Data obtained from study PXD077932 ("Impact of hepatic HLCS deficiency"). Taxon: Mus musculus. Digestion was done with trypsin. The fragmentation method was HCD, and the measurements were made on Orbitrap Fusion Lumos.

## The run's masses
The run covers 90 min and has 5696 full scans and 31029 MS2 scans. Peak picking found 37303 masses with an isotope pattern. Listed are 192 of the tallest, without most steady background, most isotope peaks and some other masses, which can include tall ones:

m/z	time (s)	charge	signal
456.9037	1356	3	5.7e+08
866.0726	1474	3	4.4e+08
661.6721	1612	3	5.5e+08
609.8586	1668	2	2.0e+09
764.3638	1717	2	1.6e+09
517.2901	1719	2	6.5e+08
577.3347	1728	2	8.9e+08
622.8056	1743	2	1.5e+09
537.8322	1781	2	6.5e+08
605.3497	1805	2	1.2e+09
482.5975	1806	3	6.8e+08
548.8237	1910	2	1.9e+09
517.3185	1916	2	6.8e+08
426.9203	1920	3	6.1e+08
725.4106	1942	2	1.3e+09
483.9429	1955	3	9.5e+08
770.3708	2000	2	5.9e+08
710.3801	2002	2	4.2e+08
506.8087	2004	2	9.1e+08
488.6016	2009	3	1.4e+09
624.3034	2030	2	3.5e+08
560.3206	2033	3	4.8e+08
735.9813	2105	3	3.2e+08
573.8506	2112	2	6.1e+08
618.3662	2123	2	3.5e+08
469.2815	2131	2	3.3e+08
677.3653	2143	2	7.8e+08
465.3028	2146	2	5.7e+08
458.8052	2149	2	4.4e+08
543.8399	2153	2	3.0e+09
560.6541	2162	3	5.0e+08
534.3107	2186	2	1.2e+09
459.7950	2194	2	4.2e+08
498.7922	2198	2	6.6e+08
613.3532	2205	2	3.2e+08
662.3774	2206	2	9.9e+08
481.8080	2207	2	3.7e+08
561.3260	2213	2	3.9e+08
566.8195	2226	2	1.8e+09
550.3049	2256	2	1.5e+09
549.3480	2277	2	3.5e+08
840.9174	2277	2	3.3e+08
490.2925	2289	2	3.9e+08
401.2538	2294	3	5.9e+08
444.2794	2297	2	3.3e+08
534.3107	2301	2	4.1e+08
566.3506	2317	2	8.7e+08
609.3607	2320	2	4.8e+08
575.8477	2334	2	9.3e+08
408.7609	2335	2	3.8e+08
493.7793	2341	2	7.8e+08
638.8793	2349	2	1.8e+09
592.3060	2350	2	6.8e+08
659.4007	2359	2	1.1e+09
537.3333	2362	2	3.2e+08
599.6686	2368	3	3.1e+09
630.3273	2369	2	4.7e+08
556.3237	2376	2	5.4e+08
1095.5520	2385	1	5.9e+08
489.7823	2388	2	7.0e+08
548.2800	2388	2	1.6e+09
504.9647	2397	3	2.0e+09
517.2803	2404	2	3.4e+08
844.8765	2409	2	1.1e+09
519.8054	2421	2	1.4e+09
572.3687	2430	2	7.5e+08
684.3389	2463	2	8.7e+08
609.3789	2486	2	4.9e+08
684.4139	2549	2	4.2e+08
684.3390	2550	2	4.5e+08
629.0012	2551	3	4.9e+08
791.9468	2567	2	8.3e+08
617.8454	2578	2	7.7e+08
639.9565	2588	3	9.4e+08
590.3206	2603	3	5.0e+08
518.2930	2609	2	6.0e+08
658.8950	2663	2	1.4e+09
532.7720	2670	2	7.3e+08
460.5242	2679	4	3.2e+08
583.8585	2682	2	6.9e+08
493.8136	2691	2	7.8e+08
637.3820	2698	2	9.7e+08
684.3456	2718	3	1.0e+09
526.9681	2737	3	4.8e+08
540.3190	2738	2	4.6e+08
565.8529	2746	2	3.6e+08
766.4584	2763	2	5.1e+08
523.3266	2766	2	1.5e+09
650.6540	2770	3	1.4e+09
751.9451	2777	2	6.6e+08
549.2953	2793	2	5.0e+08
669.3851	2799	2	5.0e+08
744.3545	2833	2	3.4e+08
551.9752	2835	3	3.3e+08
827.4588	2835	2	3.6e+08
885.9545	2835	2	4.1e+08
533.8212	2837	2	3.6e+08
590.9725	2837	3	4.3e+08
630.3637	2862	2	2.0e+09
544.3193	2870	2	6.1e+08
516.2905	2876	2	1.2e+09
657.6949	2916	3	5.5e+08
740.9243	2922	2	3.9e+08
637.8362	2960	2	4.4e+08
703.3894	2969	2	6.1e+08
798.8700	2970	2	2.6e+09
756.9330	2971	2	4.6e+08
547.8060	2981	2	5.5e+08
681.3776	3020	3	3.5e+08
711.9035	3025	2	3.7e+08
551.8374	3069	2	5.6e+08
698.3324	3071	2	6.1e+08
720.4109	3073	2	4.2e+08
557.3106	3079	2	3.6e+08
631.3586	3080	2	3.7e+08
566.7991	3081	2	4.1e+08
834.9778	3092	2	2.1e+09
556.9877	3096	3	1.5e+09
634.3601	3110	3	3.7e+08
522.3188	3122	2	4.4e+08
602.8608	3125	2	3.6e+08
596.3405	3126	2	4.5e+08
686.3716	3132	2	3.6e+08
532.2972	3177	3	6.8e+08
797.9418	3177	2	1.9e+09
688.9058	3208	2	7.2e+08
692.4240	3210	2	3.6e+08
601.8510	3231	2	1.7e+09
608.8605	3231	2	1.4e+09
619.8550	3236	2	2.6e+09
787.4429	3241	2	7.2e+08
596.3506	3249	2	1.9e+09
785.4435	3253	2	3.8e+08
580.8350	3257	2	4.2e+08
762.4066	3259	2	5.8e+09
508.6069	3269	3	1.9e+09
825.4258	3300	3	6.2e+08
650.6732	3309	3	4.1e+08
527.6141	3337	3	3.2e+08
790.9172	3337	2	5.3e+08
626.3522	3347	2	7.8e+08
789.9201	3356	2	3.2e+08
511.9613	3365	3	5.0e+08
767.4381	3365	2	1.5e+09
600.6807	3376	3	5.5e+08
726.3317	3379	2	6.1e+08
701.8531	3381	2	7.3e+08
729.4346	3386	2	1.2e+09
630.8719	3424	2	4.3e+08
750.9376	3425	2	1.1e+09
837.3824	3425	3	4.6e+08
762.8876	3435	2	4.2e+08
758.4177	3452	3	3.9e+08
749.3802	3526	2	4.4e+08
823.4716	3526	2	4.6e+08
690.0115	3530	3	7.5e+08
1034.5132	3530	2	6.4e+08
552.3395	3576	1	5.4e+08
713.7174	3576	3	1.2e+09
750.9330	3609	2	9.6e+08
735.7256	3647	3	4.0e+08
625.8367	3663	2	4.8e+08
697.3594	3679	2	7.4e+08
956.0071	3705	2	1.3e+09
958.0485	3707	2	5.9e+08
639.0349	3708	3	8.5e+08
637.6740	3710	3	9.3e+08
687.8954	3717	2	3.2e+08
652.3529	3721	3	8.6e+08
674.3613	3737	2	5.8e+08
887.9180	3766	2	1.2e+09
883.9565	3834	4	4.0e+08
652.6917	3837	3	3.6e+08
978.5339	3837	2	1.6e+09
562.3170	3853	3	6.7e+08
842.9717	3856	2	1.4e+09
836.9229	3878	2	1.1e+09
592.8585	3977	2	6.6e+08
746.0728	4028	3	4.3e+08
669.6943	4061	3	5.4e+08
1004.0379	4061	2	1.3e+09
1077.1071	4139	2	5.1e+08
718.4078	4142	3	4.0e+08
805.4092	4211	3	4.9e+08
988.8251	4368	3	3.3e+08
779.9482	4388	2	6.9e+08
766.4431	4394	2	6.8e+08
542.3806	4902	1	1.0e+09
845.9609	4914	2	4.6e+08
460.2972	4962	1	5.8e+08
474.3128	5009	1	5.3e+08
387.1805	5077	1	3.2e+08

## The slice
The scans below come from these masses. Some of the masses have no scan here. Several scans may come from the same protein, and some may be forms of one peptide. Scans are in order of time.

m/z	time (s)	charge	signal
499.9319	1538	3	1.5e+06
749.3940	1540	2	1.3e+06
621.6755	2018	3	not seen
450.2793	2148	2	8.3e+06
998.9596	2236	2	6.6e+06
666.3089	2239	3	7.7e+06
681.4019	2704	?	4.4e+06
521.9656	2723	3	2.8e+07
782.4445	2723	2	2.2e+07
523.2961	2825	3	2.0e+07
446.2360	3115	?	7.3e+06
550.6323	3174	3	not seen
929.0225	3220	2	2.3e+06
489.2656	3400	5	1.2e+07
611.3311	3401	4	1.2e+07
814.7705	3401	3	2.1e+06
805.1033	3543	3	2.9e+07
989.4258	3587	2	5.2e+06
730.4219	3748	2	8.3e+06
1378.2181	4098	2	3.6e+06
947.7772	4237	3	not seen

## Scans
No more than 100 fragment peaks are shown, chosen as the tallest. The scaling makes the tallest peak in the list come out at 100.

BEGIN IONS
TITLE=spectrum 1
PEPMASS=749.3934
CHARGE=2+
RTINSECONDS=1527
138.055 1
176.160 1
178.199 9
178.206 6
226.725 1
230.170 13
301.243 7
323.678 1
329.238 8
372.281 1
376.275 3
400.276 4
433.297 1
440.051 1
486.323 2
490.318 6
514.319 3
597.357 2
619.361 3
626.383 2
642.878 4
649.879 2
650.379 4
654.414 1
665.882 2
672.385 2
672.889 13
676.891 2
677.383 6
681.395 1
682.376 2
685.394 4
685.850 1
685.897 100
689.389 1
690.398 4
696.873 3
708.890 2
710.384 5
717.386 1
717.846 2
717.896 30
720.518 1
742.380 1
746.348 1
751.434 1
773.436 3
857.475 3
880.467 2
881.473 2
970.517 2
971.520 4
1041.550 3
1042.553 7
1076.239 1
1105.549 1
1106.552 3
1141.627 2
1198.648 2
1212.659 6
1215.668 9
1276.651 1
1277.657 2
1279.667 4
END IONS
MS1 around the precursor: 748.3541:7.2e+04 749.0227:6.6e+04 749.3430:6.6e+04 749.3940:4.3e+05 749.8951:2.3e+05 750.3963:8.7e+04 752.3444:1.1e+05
Best hit: [TMT6plex]-VANM[Oxidation]M[Oxidation]AEGGK[TMT6plex] [high]
Source protein: Phospholipase B-like 1 (Plbd1, Q8VCI0)
Peaks accounted for:
y1 +K[TMT6plex]	376.275
y2 +G	433.297
y3 +G	490.318
y4 +E	619.361
y5 +A	690.398
b1 +[TMT6plex]-V	329.238
b2 +A	400.276
b3 +N	514.319
y5-H2O	672.385
y6-CH4SO	773.436
y9-CH4SO	1105.549
b4-CH4SO	597.357
a1	301.243
a2	372.281
a3	486.323
cleaved tag	230.170

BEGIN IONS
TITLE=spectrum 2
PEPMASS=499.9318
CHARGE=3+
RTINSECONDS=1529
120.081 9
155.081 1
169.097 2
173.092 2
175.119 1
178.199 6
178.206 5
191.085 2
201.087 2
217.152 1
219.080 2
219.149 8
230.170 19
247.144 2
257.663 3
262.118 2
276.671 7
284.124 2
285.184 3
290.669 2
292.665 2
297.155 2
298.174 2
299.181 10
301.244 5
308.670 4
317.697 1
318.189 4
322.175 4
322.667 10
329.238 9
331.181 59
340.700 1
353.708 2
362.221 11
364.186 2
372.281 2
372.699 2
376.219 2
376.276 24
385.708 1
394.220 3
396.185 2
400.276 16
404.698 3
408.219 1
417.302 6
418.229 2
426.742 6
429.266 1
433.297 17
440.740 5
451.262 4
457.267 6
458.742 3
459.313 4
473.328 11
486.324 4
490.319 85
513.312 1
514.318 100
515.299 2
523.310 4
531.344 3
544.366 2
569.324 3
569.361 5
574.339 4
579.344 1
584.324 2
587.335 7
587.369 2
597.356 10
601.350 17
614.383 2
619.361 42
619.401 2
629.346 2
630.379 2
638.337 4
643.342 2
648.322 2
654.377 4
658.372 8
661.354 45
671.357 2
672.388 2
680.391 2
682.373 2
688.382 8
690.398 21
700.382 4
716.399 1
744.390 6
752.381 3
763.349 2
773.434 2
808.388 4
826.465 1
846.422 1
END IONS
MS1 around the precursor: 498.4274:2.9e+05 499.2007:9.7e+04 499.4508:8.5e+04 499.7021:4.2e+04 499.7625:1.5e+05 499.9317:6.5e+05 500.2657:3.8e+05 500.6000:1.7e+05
Same neutral mass as scan 1, in a different charge state and at about the same time. Shared peaks include scan 1's b1, b2, b3, y1, y2, y3, y4 and y5.
Best hit: [TMT6plex]-VANM[Oxidation]M[Oxidation]AEGGK[TMT6plex] [very high]
Source protein: Phospholipase B-like 1 (Plbd1, Q8VCI0)
Peaks accounted for:
y1 +K[TMT6plex]	376.276
y2 +G	433.297
y2++	217.152
y3 +G	490.319
y4 +E	619.361
y5 +A	690.398
b1 +[TMT6plex]-V	329.238
b2 +A	400.276
b3 +N	514.318
b4 +M[Oxidation]	661.354
b5 +M[Oxidation]	808.388
y4-H2O	601.350
y5-H2O	672.388
y6-CH4SO	773.434
b4-CH4SO	597.356
b4-H2O	643.342
b5-CH4SO	744.390
a1	301.244
a2	372.281
a3	486.324
int(AE-CO)	173.092
int(M[Oxidation]A-CO)	191.085
int(AE)	201.087
int(M[Oxidation]A)	219.080
cleaved tag	230.170

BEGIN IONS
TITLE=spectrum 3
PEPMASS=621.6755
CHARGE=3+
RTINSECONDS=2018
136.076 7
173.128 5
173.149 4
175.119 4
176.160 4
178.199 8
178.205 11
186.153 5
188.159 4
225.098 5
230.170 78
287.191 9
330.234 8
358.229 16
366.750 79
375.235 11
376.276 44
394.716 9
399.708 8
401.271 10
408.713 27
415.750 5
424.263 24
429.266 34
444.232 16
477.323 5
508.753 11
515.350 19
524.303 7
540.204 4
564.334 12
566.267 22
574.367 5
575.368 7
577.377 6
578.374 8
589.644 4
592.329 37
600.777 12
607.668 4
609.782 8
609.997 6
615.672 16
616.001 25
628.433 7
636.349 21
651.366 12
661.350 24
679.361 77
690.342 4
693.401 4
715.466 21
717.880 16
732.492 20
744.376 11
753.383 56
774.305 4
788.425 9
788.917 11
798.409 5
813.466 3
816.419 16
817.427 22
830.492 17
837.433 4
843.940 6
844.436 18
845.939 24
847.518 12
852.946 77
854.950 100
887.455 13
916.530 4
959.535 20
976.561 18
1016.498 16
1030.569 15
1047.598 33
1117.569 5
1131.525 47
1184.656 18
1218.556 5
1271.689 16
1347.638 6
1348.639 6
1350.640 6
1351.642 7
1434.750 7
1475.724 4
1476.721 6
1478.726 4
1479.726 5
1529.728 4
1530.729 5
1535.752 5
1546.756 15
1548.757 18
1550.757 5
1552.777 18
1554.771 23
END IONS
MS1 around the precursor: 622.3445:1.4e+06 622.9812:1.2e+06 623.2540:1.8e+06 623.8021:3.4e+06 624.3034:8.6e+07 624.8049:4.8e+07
Best hit: [TMT6plex]-GAAYSHAEDSIRK[TMT6plex] [very high]
Source protein: 2-hydroxyacyl-CoA lyase 1 (Hacl1, Q9QXE0)
Peaks accounted for:
y1 +K[TMT6plex]	376.276
y4 +SIR	732.492
y4++	366.750
y5 +D	847.518
y5++	424.263
y6 +E	976.561
y7 +A	1047.598
y7++	524.303
y8 +H	1184.656
y9 +S	1271.689
y9++	636.349
y10 +Y	1434.750
y10++	717.880
y12++ +AA	788.917
b1 +[TMT6plex]-G	287.191
b2 +A	358.229
b3 +A	429.266
b4 +Y	592.329
b5 +S	679.361
b6 +H	816.419
b6++	408.713
b7 +A	887.455
b7++	444.232
b8 +E	1016.498
b8++	508.753
b9 +D	1131.525
b9++	566.267
b10 +S	1218.556
b10++	609.782
b12++ +IR	744.376
y2-NH3	515.350
y3-NH3	628.433
y4-NH3	715.466
y5-NH3	830.492
y5-NH3++	415.750
y6-NH3	959.535
y7-NH3	1030.569
b5-H2O	661.350
b6-H2O	798.409
b6-H2O++	399.708
b10-H2O++	600.777
a2	330.234
a3	401.271
a4	564.334
a5	651.366
a6	788.425
precursor-H2O+++	615.672
precursor-NH3+++	616.001
int(SH)	225.098
imm Y	136.076
cleaved tag	230.170

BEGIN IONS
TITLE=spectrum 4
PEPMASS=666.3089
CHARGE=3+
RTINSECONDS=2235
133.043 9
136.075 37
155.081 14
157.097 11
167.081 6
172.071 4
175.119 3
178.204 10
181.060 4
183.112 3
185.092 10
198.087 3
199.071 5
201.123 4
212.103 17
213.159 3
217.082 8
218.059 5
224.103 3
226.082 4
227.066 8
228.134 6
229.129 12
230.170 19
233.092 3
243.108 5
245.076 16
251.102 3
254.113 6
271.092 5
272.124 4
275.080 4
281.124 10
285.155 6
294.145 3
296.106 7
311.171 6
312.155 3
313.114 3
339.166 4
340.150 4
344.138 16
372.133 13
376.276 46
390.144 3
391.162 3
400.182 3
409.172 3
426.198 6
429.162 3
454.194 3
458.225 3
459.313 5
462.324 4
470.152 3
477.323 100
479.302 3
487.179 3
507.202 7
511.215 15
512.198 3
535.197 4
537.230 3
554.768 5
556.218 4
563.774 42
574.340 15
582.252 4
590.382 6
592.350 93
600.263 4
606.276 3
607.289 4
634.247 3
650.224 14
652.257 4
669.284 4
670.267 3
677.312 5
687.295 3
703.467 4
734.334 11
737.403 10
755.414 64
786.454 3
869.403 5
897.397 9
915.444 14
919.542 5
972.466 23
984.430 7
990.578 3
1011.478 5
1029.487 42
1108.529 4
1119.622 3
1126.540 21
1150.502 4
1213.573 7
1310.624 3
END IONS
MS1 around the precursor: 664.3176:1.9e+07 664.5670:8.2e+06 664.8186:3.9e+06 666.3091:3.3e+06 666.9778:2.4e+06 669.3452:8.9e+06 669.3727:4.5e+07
Best hit: EDLNGASPSPGGC[Carbamidomethyl]YDTK[TMT6plex] [very high]
Source protein: Phospholipase B-like 1 (Plbd1, Q8VCI0)
Peaks accounted for:
y1 +K[TMT6plex]	376.276
y2 +T	477.323
y3 +D	592.350
y4 +Y	755.414
y5 +C[Carbamidomethyl]	915.444
y5++	458.225
y6 +G	972.466
y7 +G	1029.487
y8 +P	1126.540
y8++	563.774
y9 +S	1213.573
y9++	607.289
y10 +P	1310.624
b2 +ED	245.076
b6	600.263
b7 +S	687.295
y2-H2O	459.313
y3-H2O	574.340
y4-H2O	737.403
y7-H2O	1011.478
y8-H2O	1108.529
y8-H2O++	554.768
b2-H2O	227.066
b3-H2O	340.150
b4-H2O	454.194
b5-H2O	511.215
b5-NH3	512.198
b6-H2O	582.252
b7-H2O	669.284
b7-NH3	670.267
a2	217.082
int(PG)	155.081
int(SP-CO)	157.097
int(SP-H2O)	167.081
int(NG)	172.071
int(SP)	185.092
int(PGG)	212.103
int(GC[Carbamidomethyl])	218.059
int(LN)	228.134
int(NGA)	243.108
int(SPS-H2O)	254.113
int(SPS)	272.124
int(GGC[Carbamidomethyl])	275.080
int(LNG)	285.155
int(PSPG)	339.166
int(PGGC[Carbamidomethyl])	372.133
int(DLNG)	400.182
int(PGGC[Carbamidomethyl]Y)	535.197
int(PSPGGC[Carbamidomethyl])	556.218
int(PGGC[Carbamidomethyl]YD)	650.224
imm C(cam)	133.043
imm Y	136.075
cleaved tag	230.170

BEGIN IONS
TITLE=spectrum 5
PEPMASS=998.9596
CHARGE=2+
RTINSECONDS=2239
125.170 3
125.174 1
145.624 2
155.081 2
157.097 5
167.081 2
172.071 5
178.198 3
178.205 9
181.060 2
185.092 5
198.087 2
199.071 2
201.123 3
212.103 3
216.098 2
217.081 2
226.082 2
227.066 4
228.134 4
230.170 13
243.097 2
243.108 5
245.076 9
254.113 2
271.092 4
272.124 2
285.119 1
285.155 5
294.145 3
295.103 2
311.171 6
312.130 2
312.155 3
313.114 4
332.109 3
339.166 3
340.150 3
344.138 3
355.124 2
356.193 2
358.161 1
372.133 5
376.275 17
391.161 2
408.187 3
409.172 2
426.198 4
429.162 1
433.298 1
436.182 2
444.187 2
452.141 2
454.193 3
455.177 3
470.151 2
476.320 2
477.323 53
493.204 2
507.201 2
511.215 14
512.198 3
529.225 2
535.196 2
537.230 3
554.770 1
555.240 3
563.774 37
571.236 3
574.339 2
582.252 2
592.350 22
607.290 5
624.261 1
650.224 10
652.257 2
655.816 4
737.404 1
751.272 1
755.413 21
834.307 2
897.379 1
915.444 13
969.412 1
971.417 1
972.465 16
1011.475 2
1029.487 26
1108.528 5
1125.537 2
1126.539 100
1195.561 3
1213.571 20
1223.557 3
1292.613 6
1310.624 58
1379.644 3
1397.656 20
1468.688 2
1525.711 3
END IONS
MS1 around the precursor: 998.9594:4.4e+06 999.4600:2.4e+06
The same neutral mass as scan 4, at another charge and at about the same time. Shared peaks include that scan's y5, y6, y7, y8, y8++, y9, y9++ and y10.
Best hit: EDLNGASPSPGGC[Carbamidomethyl]YDTK[TMT6plex] [very high]
Source protein: Phospholipase B-like 1 (Plbd1, Q8VCI0)
Peaks accounted for:
y1 +K[TMT6plex]	376.275
y2 +T	477.323
y3 +D	592.350
y4 +Y	755.413
y5 +C[Carbamidomethyl]	915.444
y6 +G	972.465
y7 +G	1029.487
y8 +P	1126.539
y8++	563.774
y9 +S	1213.571
y9++	607.290
y10 +P	1310.624
y10++	655.816
y11 +S	1397.656
y12 +A	1468.688
y13 +G	1525.711
b2 +ED	245.076
b3 +L	358.161
b5 +NG	529.225
y3-H2O	574.339
y4-H2O	737.404
y7-H2O	1011.475
y8-H2O	1108.528
y8-H2O++	554.770
y9-H2O	1195.561
y10-H2O	1292.613
y11-H2O	1379.644
b2-H2O	227.066
b3-H2O	340.150
b4-H2O	454.193
b4-NH3	455.177
b5-H2O	511.215
b5-NH3	512.198
b6-H2O	582.252
a2	217.081
int(PG)	155.081
int(SP-CO)	157.097
int(SP-H2O)	167.081
int(NG)	172.071
int(SP)	185.092
int(GAS-H2O)	198.087
int(PGG)	212.103
int(GAS)	216.098
int(LN)	228.134
int(NGA)	243.108
int(SPS-H2O)	254.113
int(SPS)	272.124
int(LNG)	285.155
int(PSPG)	339.166
int(LNGA)	356.193
int(PGGC[Carbamidomethyl])	372.133
int(PGGC[Carbamidomethyl]Y)	535.196
int(PGGC[Carbamidomethyl]YD)	650.224
cleaved tag	230.170

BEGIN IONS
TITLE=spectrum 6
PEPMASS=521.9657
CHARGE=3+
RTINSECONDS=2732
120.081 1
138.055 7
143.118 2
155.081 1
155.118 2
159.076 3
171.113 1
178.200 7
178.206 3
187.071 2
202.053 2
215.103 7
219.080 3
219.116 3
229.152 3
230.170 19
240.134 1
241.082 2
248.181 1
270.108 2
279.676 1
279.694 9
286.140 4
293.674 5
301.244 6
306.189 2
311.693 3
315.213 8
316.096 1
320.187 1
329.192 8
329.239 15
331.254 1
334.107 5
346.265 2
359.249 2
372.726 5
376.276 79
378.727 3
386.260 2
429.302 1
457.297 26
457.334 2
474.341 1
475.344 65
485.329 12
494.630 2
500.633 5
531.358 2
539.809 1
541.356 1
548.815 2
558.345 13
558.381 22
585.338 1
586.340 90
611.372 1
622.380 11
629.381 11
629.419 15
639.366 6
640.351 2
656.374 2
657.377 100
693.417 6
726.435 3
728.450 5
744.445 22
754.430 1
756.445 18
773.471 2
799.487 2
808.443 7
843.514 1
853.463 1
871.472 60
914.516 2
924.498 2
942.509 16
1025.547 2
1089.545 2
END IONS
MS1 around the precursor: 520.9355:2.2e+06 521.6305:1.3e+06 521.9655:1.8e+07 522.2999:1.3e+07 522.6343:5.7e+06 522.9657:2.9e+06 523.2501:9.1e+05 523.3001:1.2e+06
Best hit: [TMT6plex]-VQEAVDAM[Oxidation]VK[TMT6plex] [very high]
Source protein: Protein FAM136A (Fam136a, Q9CR98)
Peaks accounted for:
y1 +K[TMT6plex]	376.276
y2 +V	475.344
y3 +M[Oxidation]	622.380
y3++	311.693
y4 +A	693.417
y5 +D	808.443
b1 +[TMT6plex]-V	329.239
b2 +Q	457.297
b3 +E	586.340
b4 +A	657.377
b5 +V	756.445
b6 +D	871.472
b7 +A	942.509
b8 +M[Oxidation]	1089.545
y1-NH3	359.249
y2-H2O	457.334
y3-CH4SO	558.381
y3-CH4SO++	279.694
y4-CH4SO	629.419
y5-CH4SO	744.445
y6-CH4SO	843.514
b4-H2O	639.366
b4-NH3	640.351
b6-H2O	853.463
b7-H2O	924.498
b8-CH4SO	1025.547
a1	301.244
a2	429.302
a3	558.345
a4	629.381
a5	728.450
a7	914.516
precursor-CH4SO+++	500.633
int(AV-CO)	143.118
int(DA-CO)	159.076
int(AV)	171.113
int(DA)	187.071
int(VD)	215.103
int(AM[Oxidation])	219.080
int(AVD)	286.140
int(DAM[Oxidation])	334.107
cleaved tag	230.170

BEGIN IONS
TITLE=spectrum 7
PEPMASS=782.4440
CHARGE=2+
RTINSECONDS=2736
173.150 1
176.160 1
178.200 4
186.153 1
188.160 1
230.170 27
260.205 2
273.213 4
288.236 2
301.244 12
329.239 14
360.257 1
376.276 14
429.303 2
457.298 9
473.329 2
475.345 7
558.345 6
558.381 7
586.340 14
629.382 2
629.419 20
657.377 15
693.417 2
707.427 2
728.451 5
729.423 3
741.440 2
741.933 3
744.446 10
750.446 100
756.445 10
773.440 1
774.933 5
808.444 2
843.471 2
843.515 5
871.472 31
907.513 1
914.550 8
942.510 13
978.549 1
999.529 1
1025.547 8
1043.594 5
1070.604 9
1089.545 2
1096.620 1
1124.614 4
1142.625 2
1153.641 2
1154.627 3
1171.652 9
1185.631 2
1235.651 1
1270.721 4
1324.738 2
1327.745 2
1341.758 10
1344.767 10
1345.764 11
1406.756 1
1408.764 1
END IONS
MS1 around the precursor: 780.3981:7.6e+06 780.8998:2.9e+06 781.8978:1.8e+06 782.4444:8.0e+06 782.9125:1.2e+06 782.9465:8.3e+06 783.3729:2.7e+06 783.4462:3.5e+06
The same neutral mass as scan 6, in a different charge state and at about the same time. Shared peaks include scan 6's b5, b6, b7, b8, y1, y2, y4 and y5.
Best hit: [TMT6plex]-VQEAVDAM[Oxidation]VK[TMT6plex] [very high]
Source protein: Protein FAM136A (Fam136a, Q9CR98)
Peaks accounted for:
y1 +K[TMT6plex]	376.276
y2 +V	475.345
y4 +AM[Oxidation]	693.417
y5 +D	808.444
y6 +V	907.513
y7 +A	978.549
y9 +QE	1235.651
b1 +[TMT6plex]-V	329.239
b2 +Q	457.298
b3 +E	586.340
b4 +A	657.377
b5 +V	756.445
b6 +D	871.472
b7 +A	942.510
b8 +M[Oxidation]	1089.545
y3-CH4SO	558.381
y4-CH4SO	629.419
y5-CH4SO	744.446
y6-CH4SO	843.515
y7-CH4SO	914.550
y8-CH4SO	1043.594
y9-CH4SO	1171.652
b8-CH4SO	1025.547
b9-CH4SO	1124.614
a1	301.244
a2	429.303
a3	558.345
a4	629.382
a5	728.451
precursor-CH4SO++	750.446
precursor-H2O++	773.440
cleaved tag	230.170

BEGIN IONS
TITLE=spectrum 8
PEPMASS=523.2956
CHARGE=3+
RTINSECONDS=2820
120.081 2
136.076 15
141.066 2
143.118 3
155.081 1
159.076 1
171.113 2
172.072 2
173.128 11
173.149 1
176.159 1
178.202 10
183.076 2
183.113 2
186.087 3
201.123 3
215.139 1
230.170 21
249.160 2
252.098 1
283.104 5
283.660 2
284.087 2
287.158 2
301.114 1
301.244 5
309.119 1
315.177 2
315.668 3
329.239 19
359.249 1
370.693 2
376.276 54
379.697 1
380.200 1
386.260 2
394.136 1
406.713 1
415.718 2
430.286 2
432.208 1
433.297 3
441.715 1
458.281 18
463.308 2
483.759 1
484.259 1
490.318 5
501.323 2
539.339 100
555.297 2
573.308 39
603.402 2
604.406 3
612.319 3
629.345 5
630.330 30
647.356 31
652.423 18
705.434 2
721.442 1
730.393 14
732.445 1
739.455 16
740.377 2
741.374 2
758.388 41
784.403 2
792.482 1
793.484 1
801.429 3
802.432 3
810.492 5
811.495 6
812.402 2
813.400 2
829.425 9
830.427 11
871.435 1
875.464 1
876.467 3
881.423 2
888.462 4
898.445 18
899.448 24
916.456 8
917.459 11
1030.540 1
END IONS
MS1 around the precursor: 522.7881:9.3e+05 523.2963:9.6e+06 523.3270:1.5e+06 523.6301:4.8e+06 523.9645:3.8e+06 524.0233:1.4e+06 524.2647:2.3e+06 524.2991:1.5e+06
Best hit: [TMT6plex]-VEDGQASLYK[TMT6plex] [very high]
Source protein: Flavin-containing monooxygenase 1 (Fmo1, P50285)
Peaks accounted for:
y1 +K[TMT6plex]	376.276
y2 +Y	539.339
y3 +L	652.423
y4 +S	739.455
y5 +A	810.492
b1 +[TMT6plex]-V	329.239
b2 +E	458.281
b3 +D	573.308
b4 +G	630.330
b5 +Q	758.388
b6 +A	829.425
b7 +S	916.456
y1-NH3	359.249
y4-H2O	721.442
y5-H2O	792.482
b3-H2O	555.297
b4-H2O	612.319
b5-H2O	740.377
b6-NH3	812.402
b7-H2O	898.445
a1	301.244
a2	430.286
a5	730.393
a6	801.429
a7	888.462
int(AS-H2O)	141.066
int(AS)	159.076
int(SL-CO)	173.128
int(SL-H2O)	183.113
int(GQ)	186.087
int(SL)	201.123
int(DGQ)	301.114
imm Y	136.076
cleaved tag	230.170
b6-NH3 13C	813.400

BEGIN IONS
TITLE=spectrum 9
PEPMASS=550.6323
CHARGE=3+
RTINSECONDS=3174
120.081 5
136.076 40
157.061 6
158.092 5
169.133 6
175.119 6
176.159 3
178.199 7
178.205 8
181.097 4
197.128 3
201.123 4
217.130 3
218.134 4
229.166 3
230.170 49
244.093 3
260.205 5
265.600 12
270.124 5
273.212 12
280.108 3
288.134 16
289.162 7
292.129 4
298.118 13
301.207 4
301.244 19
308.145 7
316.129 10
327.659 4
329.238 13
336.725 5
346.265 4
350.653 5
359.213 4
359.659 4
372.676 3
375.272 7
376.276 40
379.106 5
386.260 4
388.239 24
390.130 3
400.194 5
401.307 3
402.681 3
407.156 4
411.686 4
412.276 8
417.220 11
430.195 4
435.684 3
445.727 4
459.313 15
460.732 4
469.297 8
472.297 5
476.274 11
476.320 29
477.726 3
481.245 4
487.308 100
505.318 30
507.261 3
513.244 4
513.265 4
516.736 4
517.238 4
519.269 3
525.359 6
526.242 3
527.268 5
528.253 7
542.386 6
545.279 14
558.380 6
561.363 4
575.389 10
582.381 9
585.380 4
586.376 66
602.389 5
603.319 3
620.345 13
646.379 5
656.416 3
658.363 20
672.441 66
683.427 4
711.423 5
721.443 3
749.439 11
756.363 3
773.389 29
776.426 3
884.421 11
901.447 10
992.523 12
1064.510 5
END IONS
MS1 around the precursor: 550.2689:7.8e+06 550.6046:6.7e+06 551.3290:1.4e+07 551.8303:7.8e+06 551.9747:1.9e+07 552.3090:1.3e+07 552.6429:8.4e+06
Best hit: [TMT6plex]-ASVVYQDLQQGGR [very high]
Source protein: Lysophospholipase-like protein 1 (Lyplal1, Q3UFF7)
Peaks accounted for:
y1 +R	175.119
y3 +GG	289.162
y4 +Q	417.220
y5 +Q	545.279
y6 +L	658.363
y7 +D	773.389
y8 +Q	901.447
y9 +Y	1064.510
b1 +[TMT6plex]-A	301.207
b2 +S	388.239
b3 +V	487.308
b4 +V	586.376
b5 +Y	749.439
b7 +QD	992.523
y1-NH3	158.092
y4-NH3	400.194
y5-NH3	528.253
y7-NH3	756.363
y8-NH3	884.421
b3-H2O	469.297
a1	273.212
a3	459.313
a4	558.380
a5	721.443
int(QD)	244.093
int(YQ)	292.129
int(YQD)	407.156
imm Y	136.076
cleaved tag	230.170

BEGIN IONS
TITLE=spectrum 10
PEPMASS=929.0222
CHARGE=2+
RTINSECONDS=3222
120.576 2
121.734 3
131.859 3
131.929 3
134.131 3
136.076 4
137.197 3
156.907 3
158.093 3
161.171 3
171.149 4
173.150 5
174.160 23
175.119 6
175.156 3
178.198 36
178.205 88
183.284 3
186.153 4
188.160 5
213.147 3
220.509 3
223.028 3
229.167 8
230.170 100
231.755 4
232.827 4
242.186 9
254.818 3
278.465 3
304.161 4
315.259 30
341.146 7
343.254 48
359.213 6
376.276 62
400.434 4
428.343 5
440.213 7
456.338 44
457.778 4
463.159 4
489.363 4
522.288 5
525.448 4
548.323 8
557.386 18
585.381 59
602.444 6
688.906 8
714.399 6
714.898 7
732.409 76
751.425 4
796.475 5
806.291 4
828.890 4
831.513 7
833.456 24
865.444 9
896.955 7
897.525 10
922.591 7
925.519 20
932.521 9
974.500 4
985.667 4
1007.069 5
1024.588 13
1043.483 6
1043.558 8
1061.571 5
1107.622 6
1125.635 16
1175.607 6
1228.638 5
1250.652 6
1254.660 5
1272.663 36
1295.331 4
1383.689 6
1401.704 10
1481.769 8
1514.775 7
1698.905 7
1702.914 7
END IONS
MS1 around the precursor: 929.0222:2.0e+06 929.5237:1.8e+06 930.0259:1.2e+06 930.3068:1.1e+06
Best hit: [TMT6plex]-IIEPNEVTPSGDK[TMT6plex] [very high]
Source protein: Xaa-Pro aminopeptidase 1 (Xpnpep1, Q3UE92)
Peaks accounted for:
y1 +K[TMT6plex]	376.276
y3 +GD	548.323
y5 +PS	732.409
y6 +T	833.456
y7 +V	932.521
y8 +E	1061.571
y9 +N	1175.607
y10 +P	1272.663
y11 +E	1401.704
b1 +[TMT6plex]-I	343.254
b2 +I	456.338
b3 +E	585.381
b5 +PN	796.475
b6 +E	925.519
b7 +V	1024.588
b8 +T	1125.635
b12	1481.769
y5-H2O	714.399
y8-H2O	1043.558
y10-H2O	1254.660
y11-H2O	1383.689
b8-H2O	1107.622
a1	315.259
a2	428.343
a3	557.386
a6	897.525
int(EPN)	341.146
int(PNEV)	440.213
cleaved tag	230.170

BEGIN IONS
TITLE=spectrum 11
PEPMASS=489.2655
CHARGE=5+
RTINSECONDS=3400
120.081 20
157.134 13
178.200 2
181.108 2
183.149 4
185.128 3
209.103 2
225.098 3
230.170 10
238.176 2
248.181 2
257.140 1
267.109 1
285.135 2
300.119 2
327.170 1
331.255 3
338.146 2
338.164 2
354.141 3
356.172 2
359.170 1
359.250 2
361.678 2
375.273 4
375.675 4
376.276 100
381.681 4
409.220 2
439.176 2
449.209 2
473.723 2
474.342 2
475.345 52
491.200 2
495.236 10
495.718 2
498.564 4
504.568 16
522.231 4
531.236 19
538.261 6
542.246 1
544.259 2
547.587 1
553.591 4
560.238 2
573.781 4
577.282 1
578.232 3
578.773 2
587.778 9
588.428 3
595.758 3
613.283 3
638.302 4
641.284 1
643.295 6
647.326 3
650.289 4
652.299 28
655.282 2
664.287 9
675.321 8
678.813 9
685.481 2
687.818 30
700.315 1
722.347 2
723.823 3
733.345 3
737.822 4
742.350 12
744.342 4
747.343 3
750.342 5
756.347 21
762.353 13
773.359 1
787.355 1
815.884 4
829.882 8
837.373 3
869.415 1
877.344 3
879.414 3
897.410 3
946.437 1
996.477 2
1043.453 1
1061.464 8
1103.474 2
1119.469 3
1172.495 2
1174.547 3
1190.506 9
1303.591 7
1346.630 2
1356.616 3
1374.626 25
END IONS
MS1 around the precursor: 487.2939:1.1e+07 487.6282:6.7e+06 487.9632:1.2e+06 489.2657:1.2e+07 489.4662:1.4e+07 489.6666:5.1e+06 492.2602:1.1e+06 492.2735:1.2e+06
Best hit: AISHEHSPSDLEAHFVPLVK[TMT6plex] [very high]
Source protein: Serine/threonine-protein phosphatase 2A 65 kDa regulatory subunit A alpha isoform (Ppp2r1a, Q76MZ3)
Peaks accounted for:
y1 +K[TMT6plex]	376.276
y2 +V	475.345
y2++	238.176
y3 +L	588.428
y4 +P	685.481
b2 +AI	185.128
b4 +SH	409.220
b5 +E	538.261
b6 +H	675.321
b6++	338.164
b7 +S	762.353
b7++	381.681
b9 +PS	946.437
b9++	473.723
b10 +D	1061.464
b10++	531.236
b11 +L	1174.547
b11++	587.778
b12 +E	1303.591
b12++	652.299
b13 +A	1374.626
b13++	687.818
b14++ +H	756.347
b14+++	504.568
b15++ +F	829.882
b15+++	553.591
b16++ +V	879.414
y1-NH3	359.250
b7-H2O	744.342
b10-H2O	1043.453
b10-H2O++	522.231
b11-H2O++	578.773
b12-H2O++	643.295
b13-H2O	1356.616
b13-H2O++	678.813
b14-H2O++	747.343
a2	157.134
a6	647.326
a13	1346.630
int(AH-CO)	181.108
int(AH)	209.103
int(SH)	225.098
int(HF-CO)	257.140
int(HE)	267.109
int(HF)	285.135
int(PSD)	300.119
int(EAH)	338.146
int(SHE)	354.141
int(AHF)	356.172
int(SHEH)	491.200
int(PSDLE)	542.246
int(PSDLEA)	613.283
imm F	120.081
cleaved tag	230.170

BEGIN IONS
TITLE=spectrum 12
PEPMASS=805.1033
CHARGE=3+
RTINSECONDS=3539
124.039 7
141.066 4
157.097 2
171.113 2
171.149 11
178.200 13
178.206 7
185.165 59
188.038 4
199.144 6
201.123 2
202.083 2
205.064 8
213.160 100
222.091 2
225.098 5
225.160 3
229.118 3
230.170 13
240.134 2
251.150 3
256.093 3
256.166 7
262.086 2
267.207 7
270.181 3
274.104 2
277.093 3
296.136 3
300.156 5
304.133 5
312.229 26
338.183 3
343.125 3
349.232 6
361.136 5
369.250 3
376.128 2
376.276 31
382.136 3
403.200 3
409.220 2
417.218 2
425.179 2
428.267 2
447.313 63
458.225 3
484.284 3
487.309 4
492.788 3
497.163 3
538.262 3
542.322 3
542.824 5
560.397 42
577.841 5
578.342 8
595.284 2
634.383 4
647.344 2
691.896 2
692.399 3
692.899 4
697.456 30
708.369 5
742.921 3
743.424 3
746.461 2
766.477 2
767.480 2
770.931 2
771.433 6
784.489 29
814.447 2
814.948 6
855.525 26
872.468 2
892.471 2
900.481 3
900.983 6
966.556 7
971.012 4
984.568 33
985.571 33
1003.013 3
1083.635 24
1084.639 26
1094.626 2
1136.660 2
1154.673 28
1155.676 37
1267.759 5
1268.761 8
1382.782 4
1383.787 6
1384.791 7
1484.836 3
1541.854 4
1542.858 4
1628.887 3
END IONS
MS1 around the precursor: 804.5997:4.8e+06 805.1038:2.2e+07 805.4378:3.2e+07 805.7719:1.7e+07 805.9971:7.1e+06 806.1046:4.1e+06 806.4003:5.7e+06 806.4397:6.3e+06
Best hit: VLVVGM[Oxidation]GNSGTDIAVEASHLAK[TMT6plex] [very high]
Source protein: Flavin-containing monooxygenase 1 (Fmo1, P50285)
Peaks accounted for:
y1 +K[TMT6plex]	376.276
y2 +A	447.313
y3 +L	560.397
y4 +H	697.456
y4++	349.232
y5 +S	784.489
y6 +A	855.525
y6++	428.267
y7 +E	984.568
y7++	492.788
y8 +V	1083.635
y8++	542.322
y9 +A	1154.673
y9++	577.841
y10 +I	1267.759
y10++	634.383
y11 +D	1382.782
y11++	691.896
y13++ +GT	770.931
y14++ +S	814.447
b2 +VL	213.160
b3 +V	312.229
y5-H2O	766.477
y7-H2O	966.556
y9-H2O	1136.660
a2	185.165
int(VG)	157.097
int(AV)	171.113
int(VV-CO)	171.149
int(VV)	199.144
int(DI-CO)	201.123
int(NS)	202.083
int(GM[Oxidation])	205.064
int(SH)	225.098
int(DI)	229.118
int(HL)	251.150
int(GTD-H2O)	256.093
int(VVG)	256.166
int(GM[Oxidation]G)	262.086
int(GTD)	274.104
int(ASH)	296.136
int(DIA)	300.156
int(VGM[Oxidation])	304.133
int(SHL)	338.183
int(SGTD)	361.136
int(LVVG)	369.250
int(GM[Oxidation]GN)	376.128
int(VVGM[Oxidation])	403.200
int(ASHL)	409.220
int(EASH)	425.179
cleaved tag	230.170
y11++ 13C	692.399
y11++ 13C2	692.899
y7 13C	985.571
y8 13C	1084.639
y9 13C	1155.676
y10 13C	1268.761
y11 13C	1383.787
y11 13C2	1384.791

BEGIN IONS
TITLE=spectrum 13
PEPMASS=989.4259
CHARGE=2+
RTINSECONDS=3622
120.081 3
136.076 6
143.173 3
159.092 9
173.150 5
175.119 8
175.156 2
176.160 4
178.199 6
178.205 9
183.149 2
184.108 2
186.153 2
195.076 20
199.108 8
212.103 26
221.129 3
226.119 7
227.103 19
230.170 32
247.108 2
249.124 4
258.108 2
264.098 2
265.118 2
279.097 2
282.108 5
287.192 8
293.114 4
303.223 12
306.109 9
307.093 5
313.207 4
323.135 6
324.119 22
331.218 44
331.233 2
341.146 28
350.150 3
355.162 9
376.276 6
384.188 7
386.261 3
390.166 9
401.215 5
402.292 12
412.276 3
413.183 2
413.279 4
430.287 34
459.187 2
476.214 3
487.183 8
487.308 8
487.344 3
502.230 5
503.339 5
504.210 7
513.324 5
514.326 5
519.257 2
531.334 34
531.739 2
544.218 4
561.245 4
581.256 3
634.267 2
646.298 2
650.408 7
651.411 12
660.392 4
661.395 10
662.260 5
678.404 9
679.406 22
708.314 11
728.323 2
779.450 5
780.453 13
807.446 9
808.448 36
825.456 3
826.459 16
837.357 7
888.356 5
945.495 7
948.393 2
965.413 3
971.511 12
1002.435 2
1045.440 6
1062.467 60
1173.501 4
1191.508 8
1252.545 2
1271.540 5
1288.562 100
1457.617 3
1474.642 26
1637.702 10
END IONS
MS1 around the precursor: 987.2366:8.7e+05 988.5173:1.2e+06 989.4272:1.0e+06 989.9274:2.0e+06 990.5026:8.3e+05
Best hit: NPEYWPEPQEFC[Carbamidomethyl]PER [very high]
Source protein: Cytochrome P450 3A25 (Cyp3a25, O09158)
Peaks accounted for:
y1 +R	175.119
y3 +PE	401.215
y4 +C[Carbamidomethyl]	561.245
y5 +F	708.314
y6 +E	837.357
y7 +Q	965.413
y8 +P	1062.467
y8++	531.739
y9 +E	1191.508
y10 +P	1288.562
y11 +W	1474.642
y12 +Y	1637.702
b2 +NP	212.103
b3 +E	341.146
b4 +Y	504.210
y3-NH3	384.188
y4-NH3	544.218
y7-NH3	948.393
y8-NH3	1045.440
y9-H2O	1173.501
y10-NH3	1271.540
y11-NH3	1457.617
b2-NH3	195.076
b3-H2O	323.135
b3-NH3	324.119
b4-NH3	487.183
a2	184.108
a4	476.214
int(PE-CO)	199.108
int(PQ)	226.119
int(PE)	227.103
int(QE)	258.108
int(EY-CO)	265.118
int(EY)	293.114
int(YW)	350.150
int(EPQ)	355.162
int(PEY)	390.166
int(WPE)	413.183
int(PQEF)	502.230
int(PEPQE)	581.256
int(PQEFC[Carbamidomethyl])	662.260
int(PEPQEF)	728.323
imm F	120.081
imm Y	136.076
imm W	159.092

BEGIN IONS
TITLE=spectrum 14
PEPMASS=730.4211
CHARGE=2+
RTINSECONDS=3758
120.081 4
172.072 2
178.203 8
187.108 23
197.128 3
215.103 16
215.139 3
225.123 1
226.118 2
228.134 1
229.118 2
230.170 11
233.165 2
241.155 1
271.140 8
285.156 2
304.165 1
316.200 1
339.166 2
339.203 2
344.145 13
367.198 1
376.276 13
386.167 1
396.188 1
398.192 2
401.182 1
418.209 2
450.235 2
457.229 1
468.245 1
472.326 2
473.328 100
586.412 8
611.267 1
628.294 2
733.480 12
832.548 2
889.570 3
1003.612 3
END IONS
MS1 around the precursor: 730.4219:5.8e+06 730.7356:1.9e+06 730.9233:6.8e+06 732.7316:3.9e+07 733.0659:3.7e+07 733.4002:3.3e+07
Best hit: DVEINGVFIPK[TMT6plex] [very high]
Source protein: Cytochrome P450 3A25 (Cyp3a25, O09158)
Peaks accounted for:
y1 +K[TMT6plex]	376.276
y2 +P	473.328
y3 +I	586.412
y4 +F	733.480
y5 +V	832.548
y6 +G	889.570
y7 +N	1003.612
b2 +DV	215.103
b3 +E	344.145
b4 +I	457.229
b6 +NG	628.294
b6-NH3	611.267
a2	187.108
int(NG)	172.072
int(IN)	228.134
int(VE)	229.118
int(NGV)	271.140
int(ING)	285.156
int(GVF)	304.165
int(NGVF)	418.209
imm F	120.081
cleaved tag	230.170

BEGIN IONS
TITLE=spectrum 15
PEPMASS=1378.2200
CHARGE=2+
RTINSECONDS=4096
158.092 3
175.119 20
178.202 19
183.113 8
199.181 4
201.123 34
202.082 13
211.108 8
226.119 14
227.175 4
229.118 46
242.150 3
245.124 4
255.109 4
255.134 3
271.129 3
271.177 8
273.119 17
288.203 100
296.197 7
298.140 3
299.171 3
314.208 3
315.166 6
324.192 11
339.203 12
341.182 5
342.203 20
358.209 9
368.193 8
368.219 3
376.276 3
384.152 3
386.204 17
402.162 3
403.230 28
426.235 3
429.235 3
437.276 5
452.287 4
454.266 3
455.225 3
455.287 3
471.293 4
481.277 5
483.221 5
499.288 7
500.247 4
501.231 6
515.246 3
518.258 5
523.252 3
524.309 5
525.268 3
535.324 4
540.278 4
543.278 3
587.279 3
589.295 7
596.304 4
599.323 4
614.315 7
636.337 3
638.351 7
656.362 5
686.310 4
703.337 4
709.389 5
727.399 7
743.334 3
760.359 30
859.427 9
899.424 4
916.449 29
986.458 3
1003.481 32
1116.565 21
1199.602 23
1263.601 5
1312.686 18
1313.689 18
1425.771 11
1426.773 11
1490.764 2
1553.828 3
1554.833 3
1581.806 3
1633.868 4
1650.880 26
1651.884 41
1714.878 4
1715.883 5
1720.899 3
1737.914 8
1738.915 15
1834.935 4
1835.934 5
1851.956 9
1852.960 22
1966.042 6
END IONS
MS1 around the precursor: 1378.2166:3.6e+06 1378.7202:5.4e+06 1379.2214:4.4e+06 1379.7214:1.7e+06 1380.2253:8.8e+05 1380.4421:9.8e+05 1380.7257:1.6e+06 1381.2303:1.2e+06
Best hit: EVILSGGAINSPQLLM[Oxidation]LSGVGNADDLR [very high]
Source protein: Choline dehydrogenase, mitochondrial (Chdh, Q8BJ64)
Peaks accounted for:
y1 +R	175.119
y2 +L	288.203
y3 +D	403.230
y4 +D	518.258
y5 +A	589.295
y6 +N	703.337
y7 +G	760.359
y8 +V	859.427
y9 +G	916.449
y10 +S	1003.481
y11 +L	1116.565
y12 +M[Oxidation]	1263.601
y16	1714.878
y26++	1313.689
b2 +EV	229.118
b3 +I	342.203
b4 +L	455.287
b7 +SGG	656.362
b8 +A	727.399
y1-NH3	158.092
y2-NH3	271.177
y3-NH3	386.204
y4-H2O	500.247
y4-NH3	501.231
y6-NH3	686.310
y7-NH3	743.334
y9-NH3	899.424
y10-NH3	986.458
y12-CH4SO	1199.602
y13-CH4SO	1312.686
y14-CH4SO	1425.771
y15-CH4SO	1553.828
y16-CH4SO	1650.880
y17-CH4SO	1737.914
y18-CH4SO	1851.956
b2-H2O	211.108
b3-H2O	324.192
b4-H2O	437.276
b5-H2O	524.309
b7-H2O	638.351
b8-H2O	709.389
a2	201.123
a3	314.208
int(IL-CO)	199.181
int(NS)	202.082
int(PQ)	226.119
int(IL)	227.175
int(QL)	242.150
int(SGGA)	273.119
int(AIN)	299.171
int(INS)	315.166
int(PQL)	339.203
int(SPQL)	426.235
int(PQLL)	452.287
int(PQLLM[Oxidation])	599.323
y14-CH4SO 13C	1426.773
y15-CH4SO 13C	1554.833
y16-CH4SO 13C	1651.884
y16 13C	1715.883
y17-CH4SO 13C	1738.915

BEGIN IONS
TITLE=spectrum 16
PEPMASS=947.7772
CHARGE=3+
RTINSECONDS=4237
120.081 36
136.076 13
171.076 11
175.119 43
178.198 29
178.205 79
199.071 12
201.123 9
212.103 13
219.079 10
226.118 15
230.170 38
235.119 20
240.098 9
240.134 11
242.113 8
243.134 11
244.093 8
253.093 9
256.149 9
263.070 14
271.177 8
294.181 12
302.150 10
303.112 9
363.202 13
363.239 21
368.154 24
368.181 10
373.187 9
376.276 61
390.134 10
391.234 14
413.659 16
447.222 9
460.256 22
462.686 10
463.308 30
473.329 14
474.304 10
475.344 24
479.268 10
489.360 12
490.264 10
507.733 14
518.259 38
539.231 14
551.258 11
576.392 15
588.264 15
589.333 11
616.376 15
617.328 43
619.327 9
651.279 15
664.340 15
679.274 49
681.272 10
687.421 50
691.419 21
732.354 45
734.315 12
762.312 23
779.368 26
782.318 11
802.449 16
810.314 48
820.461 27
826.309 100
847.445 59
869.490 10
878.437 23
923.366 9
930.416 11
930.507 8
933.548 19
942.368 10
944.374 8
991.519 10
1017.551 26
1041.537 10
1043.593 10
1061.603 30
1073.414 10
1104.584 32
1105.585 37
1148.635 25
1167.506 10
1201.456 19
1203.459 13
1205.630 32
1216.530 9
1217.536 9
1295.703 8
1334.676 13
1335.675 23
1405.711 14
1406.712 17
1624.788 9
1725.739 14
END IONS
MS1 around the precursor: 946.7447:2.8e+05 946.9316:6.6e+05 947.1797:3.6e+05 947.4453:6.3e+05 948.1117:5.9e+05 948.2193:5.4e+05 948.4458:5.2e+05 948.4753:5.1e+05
Best hit: [TMT6plex]-EC[Carbamidomethyl]C[Carbamidomethyl]M[Oxidation]PPPVSMAETSAVC[Carbamidomethyl]AAASVLR picked at isotope +2 [very high]
Source protein: 2-hydroxyacyl-CoA lyase 1 (Hacl1, Q9QXE0)
Peaks accounted for:
y1 +R	175.119
y4 +SVL	474.304
y6 +AA	616.376
y7 +A	687.421
y8 +C[Carbamidomethyl]	847.445
y10 +AV	1017.551
y11 +S	1104.584
y12 +T	1205.630
y13 +E	1334.676
y14 +A	1405.711
b3 +[TMT6plex]-EC[Carbamidomethyl]C[Carbamidomethyl]	679.274
b4 +M[Oxidation]	826.309
b5 +P	923.366
b8 +PPV	1216.530
y2-NH3	271.177
b4-CH4SO	762.312
a3	651.279
int(PPV)	294.181
int(C[Carbamidomethyl]AA)	303.112
int(PPPV)	391.234
cleaved tag	230.170
y11 13C	1105.585
b8 13C	1217.536
y13 13C	1335.675
y14 13C	1406.712

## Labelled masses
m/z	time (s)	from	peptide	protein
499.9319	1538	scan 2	[TMT6plex]-VANM[Oxidation]M[Oxidation]AEGGK[TMT6plex]	Plbd1
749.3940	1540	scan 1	[TMT6plex]-VANM[Oxidation]M[Oxidation]AEGGK[TMT6plex]	Plbd1
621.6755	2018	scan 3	[TMT6plex]-GAAYSHAEDSIRK[TMT6plex]	Hacl1
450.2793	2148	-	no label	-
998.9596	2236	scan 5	EDLNGASPSPGGC[Carbamidomethyl]YDTK[TMT6plex]	Plbd1
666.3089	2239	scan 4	EDLNGASPSPGGC[Carbamidomethyl]YDTK[TMT6plex]	Plbd1
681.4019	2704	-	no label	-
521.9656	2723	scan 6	[TMT6plex]-VQEAVDAM[Oxidation]VK[TMT6plex]	Fam136a
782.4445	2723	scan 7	[TMT6plex]-VQEAVDAM[Oxidation]VK[TMT6plex]	Fam136a
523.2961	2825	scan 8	[TMT6plex]-VEDGQASLYK[TMT6plex]	Fmo1
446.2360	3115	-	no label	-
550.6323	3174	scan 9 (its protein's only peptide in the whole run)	[TMT6plex]-ASVVYQDLQQGGR	Lyplal1 (rests on one peptide)
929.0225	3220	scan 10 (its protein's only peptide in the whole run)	[TMT6plex]-IIEPNEVTPSGDK[TMT6plex]	Xpnpep1 (rests on one peptide)
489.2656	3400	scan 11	AISHEHSPSDLEAHFVPLVK[TMT6plex]	Ppp2r1a
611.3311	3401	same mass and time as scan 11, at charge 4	AISHEHSPSDLEAHFVPLVK[TMT6plex]	Ppp2r1a
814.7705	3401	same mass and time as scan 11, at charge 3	AISHEHSPSDLEAHFVPLVK[TMT6plex]	Ppp2r1a
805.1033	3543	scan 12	VLVVGM[Oxidation]GNSGTDIAVEASHLAK[TMT6plex]	Fmo1
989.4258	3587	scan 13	NPEYWPEPQEFC[Carbamidomethyl]PER	Cyp3a25
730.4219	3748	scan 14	DVEINGVFIPK[TMT6plex]	Cyp3a25
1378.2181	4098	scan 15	EVILSGGAINSPQLLM[Oxidation]LSGVGNADDLR	Chdh
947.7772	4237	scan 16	[TMT6plex]-EC[Carbamidomethyl]C[Carbamidomethyl]M[Oxidation]PPPVSMAETSAVC[Carbamidomethyl]AAASVLR picked at isotope +2	Hacl1

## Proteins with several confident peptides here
- Scans 1, 2, 4 and 5: 2 peptides of Phospholipase B-like 1 (Plbd1, Q8VCI0). These scans cover residues 329-338 and 478-494 of its 550 residues.
- Scans 3 and 16: 2 peptides of 2-hydroxyacyl-CoA lyase 1 (Hacl1, Q9QXE0). These scans cover residues 191-214 and 226-238 of its 581 residues.
- Scans 8 and 12: 2 peptides of Flavin-containing monooxygenase 1 (Fmo1, P50285). These scans cover residues 187-208 and 345-354 of its 532 residues.
- Scans 13 and 14: 2 peptides of Cytochrome P450 3A25 (Cyp3a25, O09158). These scans cover residues 380-390 and 404-418 of its 503 residues.